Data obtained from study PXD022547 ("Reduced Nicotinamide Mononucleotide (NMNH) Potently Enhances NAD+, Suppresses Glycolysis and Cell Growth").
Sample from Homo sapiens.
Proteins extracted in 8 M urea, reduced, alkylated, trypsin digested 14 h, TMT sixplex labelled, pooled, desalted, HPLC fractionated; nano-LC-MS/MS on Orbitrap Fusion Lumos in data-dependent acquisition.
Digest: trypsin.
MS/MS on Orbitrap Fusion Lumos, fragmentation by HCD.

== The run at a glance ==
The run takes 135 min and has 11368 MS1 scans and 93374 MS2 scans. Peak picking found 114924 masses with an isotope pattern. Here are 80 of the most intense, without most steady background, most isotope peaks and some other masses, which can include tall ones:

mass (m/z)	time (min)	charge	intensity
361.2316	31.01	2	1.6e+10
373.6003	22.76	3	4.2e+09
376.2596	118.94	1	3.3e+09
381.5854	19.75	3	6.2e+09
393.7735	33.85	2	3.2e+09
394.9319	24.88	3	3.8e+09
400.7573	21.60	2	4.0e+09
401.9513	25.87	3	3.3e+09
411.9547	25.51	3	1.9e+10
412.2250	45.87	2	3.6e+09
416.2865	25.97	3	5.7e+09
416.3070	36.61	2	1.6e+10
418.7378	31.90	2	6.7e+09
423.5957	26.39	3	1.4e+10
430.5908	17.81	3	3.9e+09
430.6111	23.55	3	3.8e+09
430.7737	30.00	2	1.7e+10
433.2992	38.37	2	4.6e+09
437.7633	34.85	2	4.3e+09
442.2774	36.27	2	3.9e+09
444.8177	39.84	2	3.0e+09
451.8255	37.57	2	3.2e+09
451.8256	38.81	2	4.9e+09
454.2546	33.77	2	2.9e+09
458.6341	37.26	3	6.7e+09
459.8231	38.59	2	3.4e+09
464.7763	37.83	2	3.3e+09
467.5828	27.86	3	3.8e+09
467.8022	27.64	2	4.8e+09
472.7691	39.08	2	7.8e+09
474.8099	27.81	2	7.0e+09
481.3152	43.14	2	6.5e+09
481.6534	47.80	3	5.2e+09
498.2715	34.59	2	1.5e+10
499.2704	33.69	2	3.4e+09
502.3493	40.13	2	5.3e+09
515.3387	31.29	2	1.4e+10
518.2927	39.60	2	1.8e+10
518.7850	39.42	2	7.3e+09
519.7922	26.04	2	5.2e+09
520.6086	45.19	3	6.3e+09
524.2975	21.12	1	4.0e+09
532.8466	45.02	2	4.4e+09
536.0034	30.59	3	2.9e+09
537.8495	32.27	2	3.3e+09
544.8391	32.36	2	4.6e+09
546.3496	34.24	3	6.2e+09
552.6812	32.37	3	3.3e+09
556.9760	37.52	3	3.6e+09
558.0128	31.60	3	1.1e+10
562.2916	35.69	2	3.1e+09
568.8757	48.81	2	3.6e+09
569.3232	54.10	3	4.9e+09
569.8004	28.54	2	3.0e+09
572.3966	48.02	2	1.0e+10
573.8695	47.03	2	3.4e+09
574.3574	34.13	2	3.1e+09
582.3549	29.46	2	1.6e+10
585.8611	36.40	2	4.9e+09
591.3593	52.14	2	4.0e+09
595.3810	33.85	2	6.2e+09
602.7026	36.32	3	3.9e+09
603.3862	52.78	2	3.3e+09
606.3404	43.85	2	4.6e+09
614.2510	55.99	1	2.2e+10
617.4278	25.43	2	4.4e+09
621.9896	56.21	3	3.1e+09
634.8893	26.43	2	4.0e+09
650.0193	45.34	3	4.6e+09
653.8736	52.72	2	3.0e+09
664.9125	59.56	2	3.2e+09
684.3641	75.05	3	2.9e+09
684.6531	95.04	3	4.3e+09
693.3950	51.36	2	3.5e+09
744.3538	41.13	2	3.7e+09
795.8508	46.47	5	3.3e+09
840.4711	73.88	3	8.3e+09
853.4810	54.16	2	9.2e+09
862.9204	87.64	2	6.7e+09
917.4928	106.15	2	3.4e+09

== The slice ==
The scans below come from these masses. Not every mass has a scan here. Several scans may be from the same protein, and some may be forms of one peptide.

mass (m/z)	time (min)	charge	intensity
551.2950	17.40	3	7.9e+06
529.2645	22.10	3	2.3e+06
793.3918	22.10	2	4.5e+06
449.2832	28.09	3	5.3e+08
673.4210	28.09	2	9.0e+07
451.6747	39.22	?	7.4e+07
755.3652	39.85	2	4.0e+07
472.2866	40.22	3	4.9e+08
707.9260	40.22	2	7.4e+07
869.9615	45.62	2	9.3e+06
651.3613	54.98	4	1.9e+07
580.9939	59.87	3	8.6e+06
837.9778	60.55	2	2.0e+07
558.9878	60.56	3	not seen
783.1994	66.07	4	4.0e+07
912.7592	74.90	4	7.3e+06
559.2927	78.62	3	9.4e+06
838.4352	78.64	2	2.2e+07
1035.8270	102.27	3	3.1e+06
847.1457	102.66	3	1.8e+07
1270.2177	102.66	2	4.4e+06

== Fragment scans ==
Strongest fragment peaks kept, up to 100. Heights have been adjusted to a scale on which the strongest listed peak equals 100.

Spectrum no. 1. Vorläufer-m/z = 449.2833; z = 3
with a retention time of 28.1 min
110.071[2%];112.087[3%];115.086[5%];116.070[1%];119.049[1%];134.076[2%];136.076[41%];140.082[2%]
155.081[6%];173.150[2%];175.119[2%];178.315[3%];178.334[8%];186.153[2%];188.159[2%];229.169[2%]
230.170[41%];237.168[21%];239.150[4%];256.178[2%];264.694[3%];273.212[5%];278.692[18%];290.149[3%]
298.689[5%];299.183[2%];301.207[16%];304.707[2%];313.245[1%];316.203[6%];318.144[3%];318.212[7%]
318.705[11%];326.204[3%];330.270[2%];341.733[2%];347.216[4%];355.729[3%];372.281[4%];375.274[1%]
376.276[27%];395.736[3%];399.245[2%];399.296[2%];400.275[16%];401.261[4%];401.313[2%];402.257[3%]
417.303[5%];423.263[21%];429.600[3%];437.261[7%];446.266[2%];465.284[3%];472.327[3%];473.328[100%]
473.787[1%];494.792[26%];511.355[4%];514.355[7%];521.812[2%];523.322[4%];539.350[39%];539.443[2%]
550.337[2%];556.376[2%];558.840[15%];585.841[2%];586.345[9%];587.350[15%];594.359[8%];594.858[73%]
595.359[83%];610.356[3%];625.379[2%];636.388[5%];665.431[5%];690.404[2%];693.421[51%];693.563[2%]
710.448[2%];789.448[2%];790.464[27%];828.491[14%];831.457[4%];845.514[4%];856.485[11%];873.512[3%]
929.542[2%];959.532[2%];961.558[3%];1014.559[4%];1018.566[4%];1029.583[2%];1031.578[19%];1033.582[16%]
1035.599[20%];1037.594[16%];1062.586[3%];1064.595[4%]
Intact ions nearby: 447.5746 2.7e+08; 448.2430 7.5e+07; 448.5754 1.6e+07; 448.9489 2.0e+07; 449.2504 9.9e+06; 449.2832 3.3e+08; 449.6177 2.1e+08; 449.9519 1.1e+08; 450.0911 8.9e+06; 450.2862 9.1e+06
Rank 1: (+229.16)-AVRPGYPK(+229.16), high, 99%
Protein: Vitronectin (VTN, P04004)
Matched peaks:
473.328	y2
136.076	immonium Y
230.170	tag ion
539.350	b3-NH3
790.464	y5
376.276	y1
237.168	y2++
278.692	b3++
400.275	b2
301.207	b1
856.485	b6-NH3
318.212	b4-H2O++
437.261	b6++
155.081	int. PG
273.212	a1
636.388	y3
372.281	a2
845.514	a6
523.322	y7++
318.144	int. PGY
873.512	b6
395.736	y5++
112.087	immonium R-NH3
355.729	b5++
556.376	b3
710.448	b5
929.542	y6-NH3
256.178	int. VR
473.787	y6++

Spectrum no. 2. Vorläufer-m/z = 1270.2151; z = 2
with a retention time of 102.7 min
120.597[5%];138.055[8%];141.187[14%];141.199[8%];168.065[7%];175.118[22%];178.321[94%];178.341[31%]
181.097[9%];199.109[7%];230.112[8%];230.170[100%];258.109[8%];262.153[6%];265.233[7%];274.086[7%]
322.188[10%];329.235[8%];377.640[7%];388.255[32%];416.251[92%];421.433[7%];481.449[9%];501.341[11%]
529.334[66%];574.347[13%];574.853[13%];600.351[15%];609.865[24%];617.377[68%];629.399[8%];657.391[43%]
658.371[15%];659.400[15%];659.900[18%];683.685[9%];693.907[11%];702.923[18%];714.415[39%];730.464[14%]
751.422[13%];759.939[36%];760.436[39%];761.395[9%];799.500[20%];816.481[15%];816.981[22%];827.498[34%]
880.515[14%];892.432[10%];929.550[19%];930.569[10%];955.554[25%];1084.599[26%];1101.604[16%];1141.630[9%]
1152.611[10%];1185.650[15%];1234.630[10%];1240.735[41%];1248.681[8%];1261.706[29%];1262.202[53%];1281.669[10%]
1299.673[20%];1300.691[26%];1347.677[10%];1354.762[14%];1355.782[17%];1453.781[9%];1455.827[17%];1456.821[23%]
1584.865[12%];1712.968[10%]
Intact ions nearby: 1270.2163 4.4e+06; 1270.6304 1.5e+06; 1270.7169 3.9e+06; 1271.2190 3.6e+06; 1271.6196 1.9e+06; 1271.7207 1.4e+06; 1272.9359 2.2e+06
Rank 1: (+229.16)-WIQGLQETNPTLAQIPVVFR, high, 99%
Protein: Evolutionarily conserved signaling intermediate in Toll pathway, mitochondrial (ECSIT, Q9BQ95)
Matched peaks:
230.170	tag ion
416.251	b1
617.377	y5
529.334	b2
1262.202	p-NH3++ iso1
657.391	b3
1240.735	y11
714.415	b4
827.498	b5
388.255	a1
1261.706	p-NH3++
1084.599	b7
955.554	b6
1456.821	y13 iso1
175.118	y1
1299.673	b9
799.500	a5
929.550	y8
1455.827	y13
600.351	y5-NH3
1185.650	b8
1354.762	y12
730.464	y6
1584.865	y14
501.341	a2
1281.669	b9-H2O
322.188	y2
181.097	int. PT-H2O
230.112	int. QE-CO
629.399	a3
258.109	int. QE
199.109	int. PT

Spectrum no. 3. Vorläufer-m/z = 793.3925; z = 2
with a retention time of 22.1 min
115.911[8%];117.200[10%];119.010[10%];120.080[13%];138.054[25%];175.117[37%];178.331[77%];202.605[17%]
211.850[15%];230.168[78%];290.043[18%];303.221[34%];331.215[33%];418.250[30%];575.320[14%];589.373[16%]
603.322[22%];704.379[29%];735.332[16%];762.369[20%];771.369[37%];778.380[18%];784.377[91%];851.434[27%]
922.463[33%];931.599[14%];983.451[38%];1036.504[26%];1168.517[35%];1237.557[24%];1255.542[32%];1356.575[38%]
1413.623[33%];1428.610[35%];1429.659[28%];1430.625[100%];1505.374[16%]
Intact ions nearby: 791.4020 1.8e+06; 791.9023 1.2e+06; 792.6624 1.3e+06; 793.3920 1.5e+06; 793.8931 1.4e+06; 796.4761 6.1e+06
Rank 1: (+229.16)-TSGQTFANSNSSR, high, 99%
Protein: Kinesin-like protein KIF2C (KIF2C, Q99661)
Matched peaks:
784.377	p-H2O++
230.168	tag ion
983.451	y9
175.117	y1
1168.517	y11
303.221	a1
331.215	b1
922.463	b7
1255.542	y12
418.250	b2
704.379	b5
851.434	b6
1036.504	b8
1237.557	y12-H2O
603.322	b4
735.332	y7
120.080	immonium F

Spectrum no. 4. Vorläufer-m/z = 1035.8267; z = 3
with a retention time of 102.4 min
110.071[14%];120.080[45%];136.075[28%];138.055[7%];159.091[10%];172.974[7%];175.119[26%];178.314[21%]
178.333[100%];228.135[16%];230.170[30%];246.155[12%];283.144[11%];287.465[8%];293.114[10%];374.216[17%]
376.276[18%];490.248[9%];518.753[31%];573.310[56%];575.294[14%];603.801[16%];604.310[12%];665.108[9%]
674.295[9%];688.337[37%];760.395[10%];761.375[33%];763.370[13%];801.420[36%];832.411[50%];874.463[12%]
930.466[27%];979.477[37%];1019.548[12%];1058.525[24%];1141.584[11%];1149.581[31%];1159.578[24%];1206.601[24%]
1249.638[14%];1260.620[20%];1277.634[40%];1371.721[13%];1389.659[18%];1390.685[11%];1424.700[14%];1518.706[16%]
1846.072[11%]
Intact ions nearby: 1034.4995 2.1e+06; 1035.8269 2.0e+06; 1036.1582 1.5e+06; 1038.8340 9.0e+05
Rank 1: (+229.16)-EIC(+57.02)EAFGLGAFYEETTQELDAQQAR, high, 99%
Protein: tRNA-dihydrouridine(20) synthase [NAD(P)+]-like (DUS2, Q9NX74)
Matched peaks:
573.310	y5
832.411	b5
120.080	immonium F
1277.634	b10
688.337	y6
979.477	b6
801.420	y7
761.375	b4
1149.581	b8
230.170	tag ion
136.075	immonium Y
930.466	y8
175.119	y1
1159.578	y10
1206.601	b9
1058.525	y9
1260.620	y11
1389.659	y12
374.216	y3
1518.706	y13
228.135	int. GLG
1424.700	b11
1249.638	a10
246.155	y2
293.114	int. YE

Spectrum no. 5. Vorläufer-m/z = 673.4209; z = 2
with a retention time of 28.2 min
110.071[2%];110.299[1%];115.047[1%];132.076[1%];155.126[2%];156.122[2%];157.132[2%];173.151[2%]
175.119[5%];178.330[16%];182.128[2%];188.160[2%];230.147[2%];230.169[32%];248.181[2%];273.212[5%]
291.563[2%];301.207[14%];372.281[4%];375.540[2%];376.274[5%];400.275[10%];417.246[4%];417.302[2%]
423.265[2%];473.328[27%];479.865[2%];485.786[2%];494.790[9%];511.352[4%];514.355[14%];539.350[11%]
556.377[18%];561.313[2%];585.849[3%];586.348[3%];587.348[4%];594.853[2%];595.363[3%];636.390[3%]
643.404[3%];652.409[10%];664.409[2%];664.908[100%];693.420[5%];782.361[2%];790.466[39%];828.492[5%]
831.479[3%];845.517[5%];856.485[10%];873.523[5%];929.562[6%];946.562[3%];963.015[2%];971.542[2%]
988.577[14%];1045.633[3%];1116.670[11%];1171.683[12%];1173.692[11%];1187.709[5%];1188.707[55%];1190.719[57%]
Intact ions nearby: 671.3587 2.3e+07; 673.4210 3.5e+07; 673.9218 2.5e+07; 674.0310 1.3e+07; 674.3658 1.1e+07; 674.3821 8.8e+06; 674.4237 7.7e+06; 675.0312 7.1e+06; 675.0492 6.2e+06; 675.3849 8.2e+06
The same neutral mass as scan 1, in a different charge state and at about the same time. Shared peaks include scan 1's b1, b2, b3, y1, y2, y3 and y5.
Rank 1: (+229.16)-AVRPGYPK(+229.16), high, 99%
Protein: Vitronectin (VTN, P04004)
Matched peaks:
664.908	p-NH3++
790.466	y5
230.169	tag ion
473.328	y2
556.377	b3
301.207	b1
539.350	b3-NH3
400.275	b2
856.485	b6-NH3
376.274	y1
273.212	a1
372.281	a2
636.390	y3
946.562	y6
1045.633	y7
664.409	p-H2O++
485.786	b7++

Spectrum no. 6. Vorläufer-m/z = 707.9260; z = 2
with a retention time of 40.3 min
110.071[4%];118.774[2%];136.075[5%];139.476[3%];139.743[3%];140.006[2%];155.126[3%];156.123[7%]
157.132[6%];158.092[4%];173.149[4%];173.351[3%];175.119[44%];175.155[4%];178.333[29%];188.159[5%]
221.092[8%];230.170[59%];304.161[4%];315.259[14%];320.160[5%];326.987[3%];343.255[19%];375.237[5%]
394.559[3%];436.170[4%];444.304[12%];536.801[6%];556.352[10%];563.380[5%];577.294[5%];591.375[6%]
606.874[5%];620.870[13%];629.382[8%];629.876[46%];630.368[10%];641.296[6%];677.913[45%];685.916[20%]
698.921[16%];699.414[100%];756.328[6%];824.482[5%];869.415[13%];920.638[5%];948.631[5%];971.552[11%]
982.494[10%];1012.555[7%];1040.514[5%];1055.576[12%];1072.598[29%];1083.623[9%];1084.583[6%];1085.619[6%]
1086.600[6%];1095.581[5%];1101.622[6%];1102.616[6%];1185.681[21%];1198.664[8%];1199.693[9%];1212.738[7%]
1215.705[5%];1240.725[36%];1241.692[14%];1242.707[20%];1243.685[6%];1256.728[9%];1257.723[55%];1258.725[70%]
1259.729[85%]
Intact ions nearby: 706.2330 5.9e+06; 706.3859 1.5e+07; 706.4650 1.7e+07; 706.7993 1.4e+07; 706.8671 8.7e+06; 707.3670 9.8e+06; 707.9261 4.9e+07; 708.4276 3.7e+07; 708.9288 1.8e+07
Rank 1: (+229.16)-LTFK(+229.16)YER, high, 98%
Protein: Glutamate dehydrogenase 1, mitochondrial (GLUD1, P00367) (or a close relative)
Matched peaks:
699.414	p-NH3++
230.170	tag ion
175.119	y1
1240.725	b6
1072.598	y6
343.255	b1
698.921	p-H2O++
315.259	a1
620.870	b6++
444.304	b2
1055.576	y6-NH3
971.552	y5
556.352	b5++
1212.738	a6
536.801	y6++
591.375	b3
920.638	a4
948.631	b4
136.075	immonium Y
824.482	y4
563.380	a3
158.092	y1-NH3
304.161	y2

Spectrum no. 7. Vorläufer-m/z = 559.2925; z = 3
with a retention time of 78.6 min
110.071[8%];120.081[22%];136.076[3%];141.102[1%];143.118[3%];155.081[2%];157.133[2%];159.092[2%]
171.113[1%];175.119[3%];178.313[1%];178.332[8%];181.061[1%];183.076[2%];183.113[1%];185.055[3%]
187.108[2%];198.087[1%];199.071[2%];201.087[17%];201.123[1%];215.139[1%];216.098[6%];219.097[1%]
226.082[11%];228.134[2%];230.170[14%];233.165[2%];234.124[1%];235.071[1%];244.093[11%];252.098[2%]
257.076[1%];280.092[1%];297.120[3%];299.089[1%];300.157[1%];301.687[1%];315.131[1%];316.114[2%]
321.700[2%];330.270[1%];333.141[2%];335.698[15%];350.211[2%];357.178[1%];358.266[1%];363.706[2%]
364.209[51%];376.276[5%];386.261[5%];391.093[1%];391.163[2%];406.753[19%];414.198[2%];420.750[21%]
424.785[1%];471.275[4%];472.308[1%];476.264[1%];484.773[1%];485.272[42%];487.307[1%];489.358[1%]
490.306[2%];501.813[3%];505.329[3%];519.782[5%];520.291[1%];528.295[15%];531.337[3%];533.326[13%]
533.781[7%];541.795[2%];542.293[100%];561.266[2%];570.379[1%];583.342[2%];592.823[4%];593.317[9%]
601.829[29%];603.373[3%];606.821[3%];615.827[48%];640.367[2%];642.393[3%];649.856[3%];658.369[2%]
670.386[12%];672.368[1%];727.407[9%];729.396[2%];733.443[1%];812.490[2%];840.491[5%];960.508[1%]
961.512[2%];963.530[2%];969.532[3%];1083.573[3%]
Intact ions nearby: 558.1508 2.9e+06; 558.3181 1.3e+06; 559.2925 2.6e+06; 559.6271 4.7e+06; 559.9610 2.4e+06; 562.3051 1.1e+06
Rank 1: (+229.16)-GVFHGIENFINEA, high, 99%
Protein: Glutamate dehydrogenase 1, mitochondrial (GLUD1, P00367) (or a close relative)
Matched peaks:
542.293	b8++
364.209	b5++
615.827	b9++
485.272	b7++
120.081	immonium F
420.750	b6++
201.087	y2-H2O
335.698	b4++
230.170	tag ion
533.326	b3
670.386	b4
244.093	int. EN
226.082	int. EN-H2O
727.407	b5
110.071	immonium H
533.781	b8-NH3++
216.098	int. EN-CO
840.491	b6
386.261	b2
969.532	b7
642.393	a4
1083.573	b8
143.118	int. GI-CO
505.329	a3
606.821	b9-H2O++
333.141	y3
729.396	b11++
391.163	int. ENF
414.198	int. GIEN
228.134	int. IN
316.114	y3-NH3
315.131	y3-H2O
672.368	b10++
358.266	a2
476.264	b7-H2O++
171.113	int. GI
219.097	y2
357.178	int. IEN
300.157	int. GIE

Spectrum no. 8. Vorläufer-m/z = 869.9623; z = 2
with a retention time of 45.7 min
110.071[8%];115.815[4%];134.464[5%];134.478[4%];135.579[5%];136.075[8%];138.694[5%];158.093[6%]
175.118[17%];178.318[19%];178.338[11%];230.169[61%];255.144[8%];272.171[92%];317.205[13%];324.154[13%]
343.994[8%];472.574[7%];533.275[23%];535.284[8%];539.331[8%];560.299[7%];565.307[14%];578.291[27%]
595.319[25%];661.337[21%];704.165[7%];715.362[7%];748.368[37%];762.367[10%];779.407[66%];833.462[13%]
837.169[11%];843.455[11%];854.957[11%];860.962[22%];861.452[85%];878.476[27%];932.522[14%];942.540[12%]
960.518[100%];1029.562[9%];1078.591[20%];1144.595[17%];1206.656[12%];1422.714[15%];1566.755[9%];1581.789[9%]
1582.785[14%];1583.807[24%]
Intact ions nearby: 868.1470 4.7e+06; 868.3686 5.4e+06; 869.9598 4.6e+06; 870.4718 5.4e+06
Rank 1: (+229.16)-SSEQSLVPSPPEPR, high, 99%
Protein: Evolutionarily conserved signaling intermediate in Toll pathway, mitochondrial (ECSIT, Q9BQ95)
Matched peaks:
960.518	b7
272.171	y2
861.452	b6
779.407	y7
230.169	tag ion
748.368	b5
578.291	y5-NH3
878.476	y8
595.319	y5
533.275	b3
860.962	p-H2O++
661.337	b4
1078.591	y10
1144.595	b9
175.118	y1
1422.714	y13
932.522	a7
317.205	b1
324.154	int. PPE
833.462	a6
1206.656	y11
843.455	b6-H2O
762.367	y7-NH3
255.144	y2-NH3
158.093	y1-NH3

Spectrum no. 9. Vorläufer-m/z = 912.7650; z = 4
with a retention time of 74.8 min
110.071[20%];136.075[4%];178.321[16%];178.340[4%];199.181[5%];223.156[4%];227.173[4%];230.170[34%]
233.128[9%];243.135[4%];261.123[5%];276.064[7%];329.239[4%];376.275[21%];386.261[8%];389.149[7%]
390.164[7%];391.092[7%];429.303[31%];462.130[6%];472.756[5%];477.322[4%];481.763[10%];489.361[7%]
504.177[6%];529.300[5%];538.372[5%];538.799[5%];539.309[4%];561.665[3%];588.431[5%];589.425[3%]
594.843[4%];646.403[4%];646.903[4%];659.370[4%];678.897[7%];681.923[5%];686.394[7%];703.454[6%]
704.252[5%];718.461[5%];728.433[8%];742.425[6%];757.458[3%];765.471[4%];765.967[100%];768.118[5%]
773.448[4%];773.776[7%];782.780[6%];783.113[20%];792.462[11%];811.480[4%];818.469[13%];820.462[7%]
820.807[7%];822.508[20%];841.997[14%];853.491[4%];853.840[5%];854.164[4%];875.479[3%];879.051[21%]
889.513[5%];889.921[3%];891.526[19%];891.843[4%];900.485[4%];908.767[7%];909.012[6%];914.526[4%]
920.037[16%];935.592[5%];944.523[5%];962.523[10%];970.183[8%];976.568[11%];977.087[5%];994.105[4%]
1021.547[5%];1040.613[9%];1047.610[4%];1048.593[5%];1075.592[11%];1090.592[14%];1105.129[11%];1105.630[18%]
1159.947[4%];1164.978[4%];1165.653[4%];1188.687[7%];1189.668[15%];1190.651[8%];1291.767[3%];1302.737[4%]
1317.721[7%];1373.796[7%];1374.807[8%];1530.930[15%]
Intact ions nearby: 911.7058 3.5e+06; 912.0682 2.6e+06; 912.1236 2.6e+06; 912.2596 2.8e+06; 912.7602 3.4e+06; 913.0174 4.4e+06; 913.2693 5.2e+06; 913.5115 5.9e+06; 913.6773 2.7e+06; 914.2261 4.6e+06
Rank 1: AK(+229.16)PYEGSILEADC(+57.02)DILIPAASEK(+229.16)QLTK(+229.16), fairly high, 90%
Protein: Glutamate dehydrogenase 1, mitochondrial (GLUD1, P00367)
Matched peaks:
765.967	y10++
230.170	tag ion
429.303	b2
879.051	y12++
376.275	y1
822.508	y11++
1530.930	y10
818.469	b5
1075.592	b8
962.523	b7
481.763	b7++
390.164	int. PYE
389.149	int. C(+57.02)DI
1317.721	b10
391.092	int. DC(+57.02)D
1188.687	b9
504.177	int. DC(+57.02)DI
462.130	int. ADC(+57.02)D
472.756	b7-H2O++
718.461	y4
944.523	b7-H2O
529.300	b8-H2O++
681.923	y8++
538.372	y5++
935.592	y13++
646.903	y7++ iso1
477.322	y2
646.403	y7++
659.370	b10++
1047.610	a8
136.075	immonium Y
594.843	b9++
889.921	b14++
875.479	b6
757.458	y10-NH3++

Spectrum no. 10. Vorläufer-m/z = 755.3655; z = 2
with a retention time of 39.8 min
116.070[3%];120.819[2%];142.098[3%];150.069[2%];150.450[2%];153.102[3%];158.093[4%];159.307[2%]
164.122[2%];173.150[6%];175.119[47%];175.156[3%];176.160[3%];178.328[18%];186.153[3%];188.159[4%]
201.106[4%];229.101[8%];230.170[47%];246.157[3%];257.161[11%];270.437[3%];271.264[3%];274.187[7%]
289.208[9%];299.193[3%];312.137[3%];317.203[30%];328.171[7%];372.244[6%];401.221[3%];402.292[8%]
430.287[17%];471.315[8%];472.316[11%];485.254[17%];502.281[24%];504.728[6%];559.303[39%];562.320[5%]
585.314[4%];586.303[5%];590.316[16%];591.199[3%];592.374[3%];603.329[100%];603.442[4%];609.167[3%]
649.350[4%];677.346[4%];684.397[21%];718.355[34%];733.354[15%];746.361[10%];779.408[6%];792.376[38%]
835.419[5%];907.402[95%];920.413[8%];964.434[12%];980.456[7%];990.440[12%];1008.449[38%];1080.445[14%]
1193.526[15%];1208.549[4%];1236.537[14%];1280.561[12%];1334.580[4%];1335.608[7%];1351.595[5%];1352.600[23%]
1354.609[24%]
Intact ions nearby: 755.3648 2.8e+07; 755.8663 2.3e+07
Rank 1: (+229.16)-SLC(+57.02)SDDTPMVR, high, 99%
Protein: Serine/threonine-protein phosphatase 2A 65 kDa regulatory subunit A beta isoform (PPP2R1B, P30154)
Matched peaks:
603.329	y5
907.402	b6
230.170	tag ion
175.119	y1
1008.449	b7
792.376	b5
718.355	y6
317.203	b1
502.281	y4
485.254	y4-NH3
430.287	b2
590.316	b3
1193.526	y10
1080.445	y9
1236.537	b9
990.440	b7-H2O
257.161	y2-NH3
746.361	p-H2O++
289.208	a1
920.413	y8
402.292	a2
229.101	int. PM
1335.608	b10
980.456	a7
328.171	int. PMV
274.187	y2
562.320	a3
586.303	y5-NH3
677.346	b4
158.093	y1-NH3
1208.549	a9
201.106	int. PM-CO
585.314	y5-H2O
649.350	a4

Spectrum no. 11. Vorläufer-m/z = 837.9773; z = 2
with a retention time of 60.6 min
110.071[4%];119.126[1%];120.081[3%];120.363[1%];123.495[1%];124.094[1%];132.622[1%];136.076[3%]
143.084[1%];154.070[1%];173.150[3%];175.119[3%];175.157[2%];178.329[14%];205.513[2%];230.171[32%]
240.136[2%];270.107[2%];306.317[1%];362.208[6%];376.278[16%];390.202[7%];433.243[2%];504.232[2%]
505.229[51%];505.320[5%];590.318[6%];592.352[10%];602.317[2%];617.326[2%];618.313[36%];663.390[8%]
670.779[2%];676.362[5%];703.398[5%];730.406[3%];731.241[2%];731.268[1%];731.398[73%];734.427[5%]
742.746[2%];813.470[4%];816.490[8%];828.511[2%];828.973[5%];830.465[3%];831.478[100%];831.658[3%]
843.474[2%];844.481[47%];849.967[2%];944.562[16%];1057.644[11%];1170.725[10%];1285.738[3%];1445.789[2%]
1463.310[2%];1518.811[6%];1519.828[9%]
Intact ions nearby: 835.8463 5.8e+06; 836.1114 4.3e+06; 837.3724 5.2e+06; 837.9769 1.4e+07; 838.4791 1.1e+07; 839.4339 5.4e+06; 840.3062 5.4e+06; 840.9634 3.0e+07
Rank 1: (+229.16)-C(+57.02)DILIPAASEK(+229.16), high, 99%
Protein: Glutamate dehydrogenase 1, mitochondrial (GLUD1, P00367)
Matched peaks:
831.478	y6
731.398	b4
505.229	b2
844.481	b5
618.313	b3
230.171	tag ion
376.278	y1
944.562	y7
1057.644	y8
1170.725	y9
592.352	y3
663.390	y4
816.490	a5
390.202	b1
590.318	a3
362.208	a1
703.398	a4
828.973	p-H2O++
734.427	y5
505.320	y2
813.470	y6-H2O
240.136	int. PAA
143.084	int. AA

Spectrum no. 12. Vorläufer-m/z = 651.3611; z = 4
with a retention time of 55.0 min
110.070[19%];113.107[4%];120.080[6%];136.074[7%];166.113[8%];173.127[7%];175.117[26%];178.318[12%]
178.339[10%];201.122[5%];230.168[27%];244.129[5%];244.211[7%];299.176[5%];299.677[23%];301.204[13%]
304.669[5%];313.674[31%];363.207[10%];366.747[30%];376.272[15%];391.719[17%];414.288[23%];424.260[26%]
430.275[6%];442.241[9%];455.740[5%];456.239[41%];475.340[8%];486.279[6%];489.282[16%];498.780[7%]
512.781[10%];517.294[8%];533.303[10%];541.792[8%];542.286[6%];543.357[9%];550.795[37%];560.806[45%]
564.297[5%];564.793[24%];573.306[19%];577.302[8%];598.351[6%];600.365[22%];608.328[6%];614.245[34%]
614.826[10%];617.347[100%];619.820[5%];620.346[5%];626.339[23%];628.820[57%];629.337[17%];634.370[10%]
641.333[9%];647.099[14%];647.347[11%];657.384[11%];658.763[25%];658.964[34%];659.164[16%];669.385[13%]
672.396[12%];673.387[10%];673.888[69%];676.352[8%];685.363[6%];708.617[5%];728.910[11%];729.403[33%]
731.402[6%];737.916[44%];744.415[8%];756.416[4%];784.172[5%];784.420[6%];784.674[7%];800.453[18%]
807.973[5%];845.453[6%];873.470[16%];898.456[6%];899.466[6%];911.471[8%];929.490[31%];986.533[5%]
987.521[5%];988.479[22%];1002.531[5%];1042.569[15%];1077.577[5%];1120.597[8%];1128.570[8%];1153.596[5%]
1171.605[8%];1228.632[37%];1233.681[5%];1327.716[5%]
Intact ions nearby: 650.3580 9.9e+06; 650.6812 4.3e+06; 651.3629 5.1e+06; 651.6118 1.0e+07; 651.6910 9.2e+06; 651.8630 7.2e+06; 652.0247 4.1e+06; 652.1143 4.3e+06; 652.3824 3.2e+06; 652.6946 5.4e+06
Rank 1: unknown

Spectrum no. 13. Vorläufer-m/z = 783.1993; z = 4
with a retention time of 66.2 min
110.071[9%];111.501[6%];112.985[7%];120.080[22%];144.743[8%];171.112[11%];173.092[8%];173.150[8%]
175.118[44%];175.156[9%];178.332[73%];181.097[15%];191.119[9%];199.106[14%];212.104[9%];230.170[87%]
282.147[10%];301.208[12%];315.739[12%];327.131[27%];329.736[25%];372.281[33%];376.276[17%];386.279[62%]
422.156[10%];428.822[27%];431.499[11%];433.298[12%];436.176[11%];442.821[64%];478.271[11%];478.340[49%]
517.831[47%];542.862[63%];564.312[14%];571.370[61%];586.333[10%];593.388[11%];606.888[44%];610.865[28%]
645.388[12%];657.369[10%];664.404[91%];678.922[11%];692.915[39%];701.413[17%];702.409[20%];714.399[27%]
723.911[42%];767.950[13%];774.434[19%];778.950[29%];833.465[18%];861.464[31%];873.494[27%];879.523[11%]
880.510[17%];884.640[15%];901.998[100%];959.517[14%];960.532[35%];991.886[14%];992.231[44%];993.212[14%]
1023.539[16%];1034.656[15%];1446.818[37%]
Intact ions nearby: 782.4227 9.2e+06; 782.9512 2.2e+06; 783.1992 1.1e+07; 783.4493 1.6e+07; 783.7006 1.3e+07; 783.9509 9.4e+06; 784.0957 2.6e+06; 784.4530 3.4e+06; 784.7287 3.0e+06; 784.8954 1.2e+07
Rank 1: (+229.16)-AK(+229.16)IIAEGAN(+0.98)GPTTPEADK(+229.16)IFLER, high, 99%
Protein: Glutamate dehydrogenase 1, mitochondrial (GLUD1, P00367) (or a close relative)
Matched peaks:
901.998	y14++
664.404	b9++
230.170	tag ion
442.821	b4++
542.862	b6++
386.279	b3++
571.370	b7++
478.340	b5++
517.831	y6++
606.888	b8++
175.118	y1
723.911	y10++
692.915	b10++
1446.818	y10
778.950	p-NH3++++
610.865	y8++
873.494	y13++
329.736	b2++
120.080	immonium F
774.434	y11++
1023.539	y17++
1034.656	y6
884.640	b4
181.097	int. PT-H2O
199.106	int. PT
564.312	y4
959.517	y15++
301.208	b1
171.112	int. PT-CO

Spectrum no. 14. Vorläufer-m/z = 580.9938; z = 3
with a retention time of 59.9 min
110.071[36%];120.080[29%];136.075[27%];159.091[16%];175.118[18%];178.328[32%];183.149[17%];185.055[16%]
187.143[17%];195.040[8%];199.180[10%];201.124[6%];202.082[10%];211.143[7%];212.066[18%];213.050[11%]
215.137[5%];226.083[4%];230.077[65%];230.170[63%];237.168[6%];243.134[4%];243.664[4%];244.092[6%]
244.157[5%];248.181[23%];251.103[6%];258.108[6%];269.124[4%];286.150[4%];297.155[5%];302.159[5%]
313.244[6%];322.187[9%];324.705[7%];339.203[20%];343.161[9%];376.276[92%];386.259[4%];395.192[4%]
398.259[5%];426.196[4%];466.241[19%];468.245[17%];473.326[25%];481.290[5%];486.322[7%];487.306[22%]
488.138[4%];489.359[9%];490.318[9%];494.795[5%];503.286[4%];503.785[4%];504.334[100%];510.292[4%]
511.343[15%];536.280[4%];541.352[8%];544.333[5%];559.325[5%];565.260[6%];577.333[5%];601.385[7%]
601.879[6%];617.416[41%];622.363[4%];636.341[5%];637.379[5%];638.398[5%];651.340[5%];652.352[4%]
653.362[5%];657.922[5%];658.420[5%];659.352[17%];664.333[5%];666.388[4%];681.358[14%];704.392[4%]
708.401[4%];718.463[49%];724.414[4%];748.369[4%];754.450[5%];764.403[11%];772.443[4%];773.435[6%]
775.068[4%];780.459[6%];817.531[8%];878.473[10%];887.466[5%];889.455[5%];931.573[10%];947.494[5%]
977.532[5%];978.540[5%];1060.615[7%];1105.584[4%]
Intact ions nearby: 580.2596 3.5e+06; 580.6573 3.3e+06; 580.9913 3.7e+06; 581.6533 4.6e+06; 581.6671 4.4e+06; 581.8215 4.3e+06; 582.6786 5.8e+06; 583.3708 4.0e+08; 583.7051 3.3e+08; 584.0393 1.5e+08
Rank 1: DNLPLQENVTIQK(+229.16), high, 99%
Protein: Kinesin-like protein KIF2C (KIF2C, Q99661)
Matched peaks:
504.334	y2
376.276	y1
230.077	b2
230.170	tag ion
718.463	y4
617.416	y3
487.306	y2-NH3
339.203	int. PLQ
212.066	b2-H2O
468.245	int. PLQE
681.358	b6
213.050	b2-NH3
931.573	y6
202.082	a2
343.161	b3
817.531	y5
486.322	y2-H2O
1060.615	y7
664.333	b6-NH3
653.362	a6
244.157	y2-NH3++

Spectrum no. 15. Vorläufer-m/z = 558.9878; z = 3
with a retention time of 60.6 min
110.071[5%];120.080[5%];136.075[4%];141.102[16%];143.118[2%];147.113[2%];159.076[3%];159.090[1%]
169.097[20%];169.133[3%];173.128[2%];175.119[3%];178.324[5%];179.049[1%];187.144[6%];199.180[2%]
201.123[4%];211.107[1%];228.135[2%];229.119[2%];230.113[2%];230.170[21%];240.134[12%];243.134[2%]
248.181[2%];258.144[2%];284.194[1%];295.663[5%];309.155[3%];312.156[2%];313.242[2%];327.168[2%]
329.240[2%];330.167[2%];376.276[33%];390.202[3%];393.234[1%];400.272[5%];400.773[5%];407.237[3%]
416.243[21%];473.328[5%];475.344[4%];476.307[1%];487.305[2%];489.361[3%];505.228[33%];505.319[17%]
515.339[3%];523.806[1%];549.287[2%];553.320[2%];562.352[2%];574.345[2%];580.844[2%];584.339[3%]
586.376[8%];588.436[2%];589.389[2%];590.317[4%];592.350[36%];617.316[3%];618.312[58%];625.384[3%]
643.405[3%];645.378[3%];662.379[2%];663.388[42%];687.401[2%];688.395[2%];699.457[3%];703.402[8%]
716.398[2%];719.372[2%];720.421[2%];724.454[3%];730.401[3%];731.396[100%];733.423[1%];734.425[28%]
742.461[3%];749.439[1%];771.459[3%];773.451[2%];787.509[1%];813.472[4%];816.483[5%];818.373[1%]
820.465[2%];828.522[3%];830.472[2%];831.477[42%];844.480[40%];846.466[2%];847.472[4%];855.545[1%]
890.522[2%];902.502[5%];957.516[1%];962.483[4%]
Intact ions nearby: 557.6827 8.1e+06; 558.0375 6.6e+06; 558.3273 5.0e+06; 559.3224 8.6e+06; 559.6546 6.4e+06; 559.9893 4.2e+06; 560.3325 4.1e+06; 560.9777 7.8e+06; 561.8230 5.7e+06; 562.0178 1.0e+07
Same neutral mass as scan 11, in a different charge state and at about the same time. The peaks in common include scan 11's b4, b5, y1, y2, y3, y4, y5 and y6.
Rank 1: (+229.16)-C(+57.02)DILIPAASEK(+229.16), high, 99%
Protein: Glutamate dehydrogenase 1, mitochondrial (GLUD1, P00367)
Matched peaks:
731.396	b4
618.312	b3
831.477	y6
663.388	y4
844.480	b5
592.350	y3
376.276	y1
505.228	b2
734.425	y5
230.170	tag ion
416.243	y6++
169.097	int. PA
505.319	y2
141.102	int. PA-CO
240.134	int. PAA
703.402	a4
816.483	a5
813.472	y6-H2O
590.317	a3
201.123	int. DI-CO
645.378	y4-H2O
390.202	b1
407.237	y6-H2O++
159.076	int. AS
327.168	int. PAAS
229.119	int. DI
574.345	y3-H2O
230.113	int. AAS
487.305	y2-H2O

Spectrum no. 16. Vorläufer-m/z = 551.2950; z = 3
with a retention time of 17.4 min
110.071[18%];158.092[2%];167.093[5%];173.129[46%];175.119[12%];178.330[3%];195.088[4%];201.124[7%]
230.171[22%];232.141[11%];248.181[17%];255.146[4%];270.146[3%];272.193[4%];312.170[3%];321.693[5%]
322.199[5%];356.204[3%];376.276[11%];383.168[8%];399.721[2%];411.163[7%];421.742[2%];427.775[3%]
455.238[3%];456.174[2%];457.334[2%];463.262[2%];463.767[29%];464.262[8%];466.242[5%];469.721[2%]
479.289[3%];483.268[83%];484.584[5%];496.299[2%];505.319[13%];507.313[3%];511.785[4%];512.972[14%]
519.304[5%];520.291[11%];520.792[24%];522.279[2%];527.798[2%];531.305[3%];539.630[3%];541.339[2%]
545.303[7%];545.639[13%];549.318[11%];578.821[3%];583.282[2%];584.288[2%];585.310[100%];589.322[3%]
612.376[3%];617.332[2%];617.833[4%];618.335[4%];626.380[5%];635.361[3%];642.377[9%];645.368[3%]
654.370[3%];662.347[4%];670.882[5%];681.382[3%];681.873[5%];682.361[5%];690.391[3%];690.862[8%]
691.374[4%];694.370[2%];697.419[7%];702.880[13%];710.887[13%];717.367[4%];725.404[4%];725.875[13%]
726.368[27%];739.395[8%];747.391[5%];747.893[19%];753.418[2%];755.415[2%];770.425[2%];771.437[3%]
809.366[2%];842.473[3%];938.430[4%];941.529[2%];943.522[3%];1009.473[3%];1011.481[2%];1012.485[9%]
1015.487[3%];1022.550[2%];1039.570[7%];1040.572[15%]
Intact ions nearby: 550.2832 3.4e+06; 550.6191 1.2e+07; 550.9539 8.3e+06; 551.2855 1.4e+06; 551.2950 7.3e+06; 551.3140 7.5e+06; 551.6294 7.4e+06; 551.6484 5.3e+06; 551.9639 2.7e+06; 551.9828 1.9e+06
Rank 1: (+229.16)-KREAPDQDPGGPR, fairly high, 85%; or other, very low, 15%
Protein: tRNA-dihydrouridine(20) synthase [NAD(P)+]-like (DUS2, Q9NX74)
Matched peaks:
585.310	b8++
483.268	y5
463.767	b6++
230.171	tag ion
175.119	y1
690.862	b11++
697.419	b4-NH3
466.242	y5-NH3
626.380	b3-NH3
662.347	b10++
255.146	y2-NH3
938.430	y9
1009.473	y10
312.170	y3-NH3
456.174	int. PDQD
527.798	b7++
469.721	y9++
158.092	y1-NH3

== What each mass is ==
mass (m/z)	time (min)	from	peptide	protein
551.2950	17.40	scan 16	(+229.16)-KREAPDQDPGGPR	DUS2
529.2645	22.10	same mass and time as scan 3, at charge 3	(+229.16)-TSGQTFANSNSSR	KIF2C
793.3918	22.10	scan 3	(+229.16)-TSGQTFANSNSSR	KIF2C
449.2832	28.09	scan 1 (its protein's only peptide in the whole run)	(+229.16)-AVRPGYPK(+229.16)	VTN (rests on one peptide)
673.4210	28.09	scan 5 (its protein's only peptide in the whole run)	(+229.16)-AVRPGYPK(+229.16)	VTN (rests on one peptide)
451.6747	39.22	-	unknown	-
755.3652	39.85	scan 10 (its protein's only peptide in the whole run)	(+229.16)-SLC(+57.02)SDDTPMVR	PPP2R1B (rests on one peptide)
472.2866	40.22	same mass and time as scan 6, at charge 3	(+229.16)-LTFK(+229.16)YER	GLUD1 (or a close relative)
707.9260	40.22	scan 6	(+229.16)-LTFK(+229.16)YER	GLUD1 (or a close relative)
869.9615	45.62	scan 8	(+229.16)-SSEQSLVPSPPEPR	ECSIT
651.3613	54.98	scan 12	unknown	-
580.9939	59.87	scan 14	DNLPLQENVTIQK(+229.16)	KIF2C
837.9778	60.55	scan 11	(+229.16)-C(+57.02)DILIPAASEK(+229.16)	GLUD1
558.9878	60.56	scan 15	(+229.16)-C(+57.02)DILIPAASEK(+229.16)	GLUD1
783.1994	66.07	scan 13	(+229.16)-AK(+229.16)IIAEGAN(+0.98)GPTTPEADK(+229.16)IFLER	GLUD1 (or a close relative)
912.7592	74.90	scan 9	AK(+229.16)PYEGSILEADC(+57.02)DILIPAASEK(+229.16)QLTK(+229.16)	GLUD1
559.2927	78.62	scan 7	(+229.16)-GVFHGIENFINEA	GLUD1 (or a close relative)
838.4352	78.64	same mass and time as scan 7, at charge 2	(+229.16)-GVFHGIENFINEA	GLUD1 (or a close relative)
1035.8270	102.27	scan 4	(+229.16)-EIC(+57.02)EAFGLGAFYEETTQELDAQQAR	DUS2
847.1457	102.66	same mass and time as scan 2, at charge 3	(+229.16)-WIQGLQETNPTLAQIPVVFR	ECSIT
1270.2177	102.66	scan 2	(+229.16)-WIQGLQETNPTLAQIPVVFR	ECSIT

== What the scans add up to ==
- Scans 2 and 8: 2 peptides of Evolutionarily conserved signaling intermediate in Toll pathway, mitochondrial (ECSIT, Q9BQ95). These scans cover residues 49-62 and 373-392 of its 431 residues.
- Scans 3 and 14: 2 peptides of Kinesin-like protein KIF2C (KIF2C, Q99661). These scans cover residues 78-90 and 457-469 of its 725 residues.
- Scans 4 and 16: 2 peptides of tRNA-dihydrouridine(20) synthase [NAD(P)+]-like (DUS2, Q9NX74). These scans cover residues 309-333 and 452-464 of its 493 residues.
- Scans 6, 7, 9, 11, 13 and 15: 5 peptides of Glutamate dehydrogenase 1, mitochondrial (GLUD1, P00367). These scans cover residues 275-287, 364-390, 398-420 and 454-460 of its 558 residues. 3 of the peptides could also come from a close relative.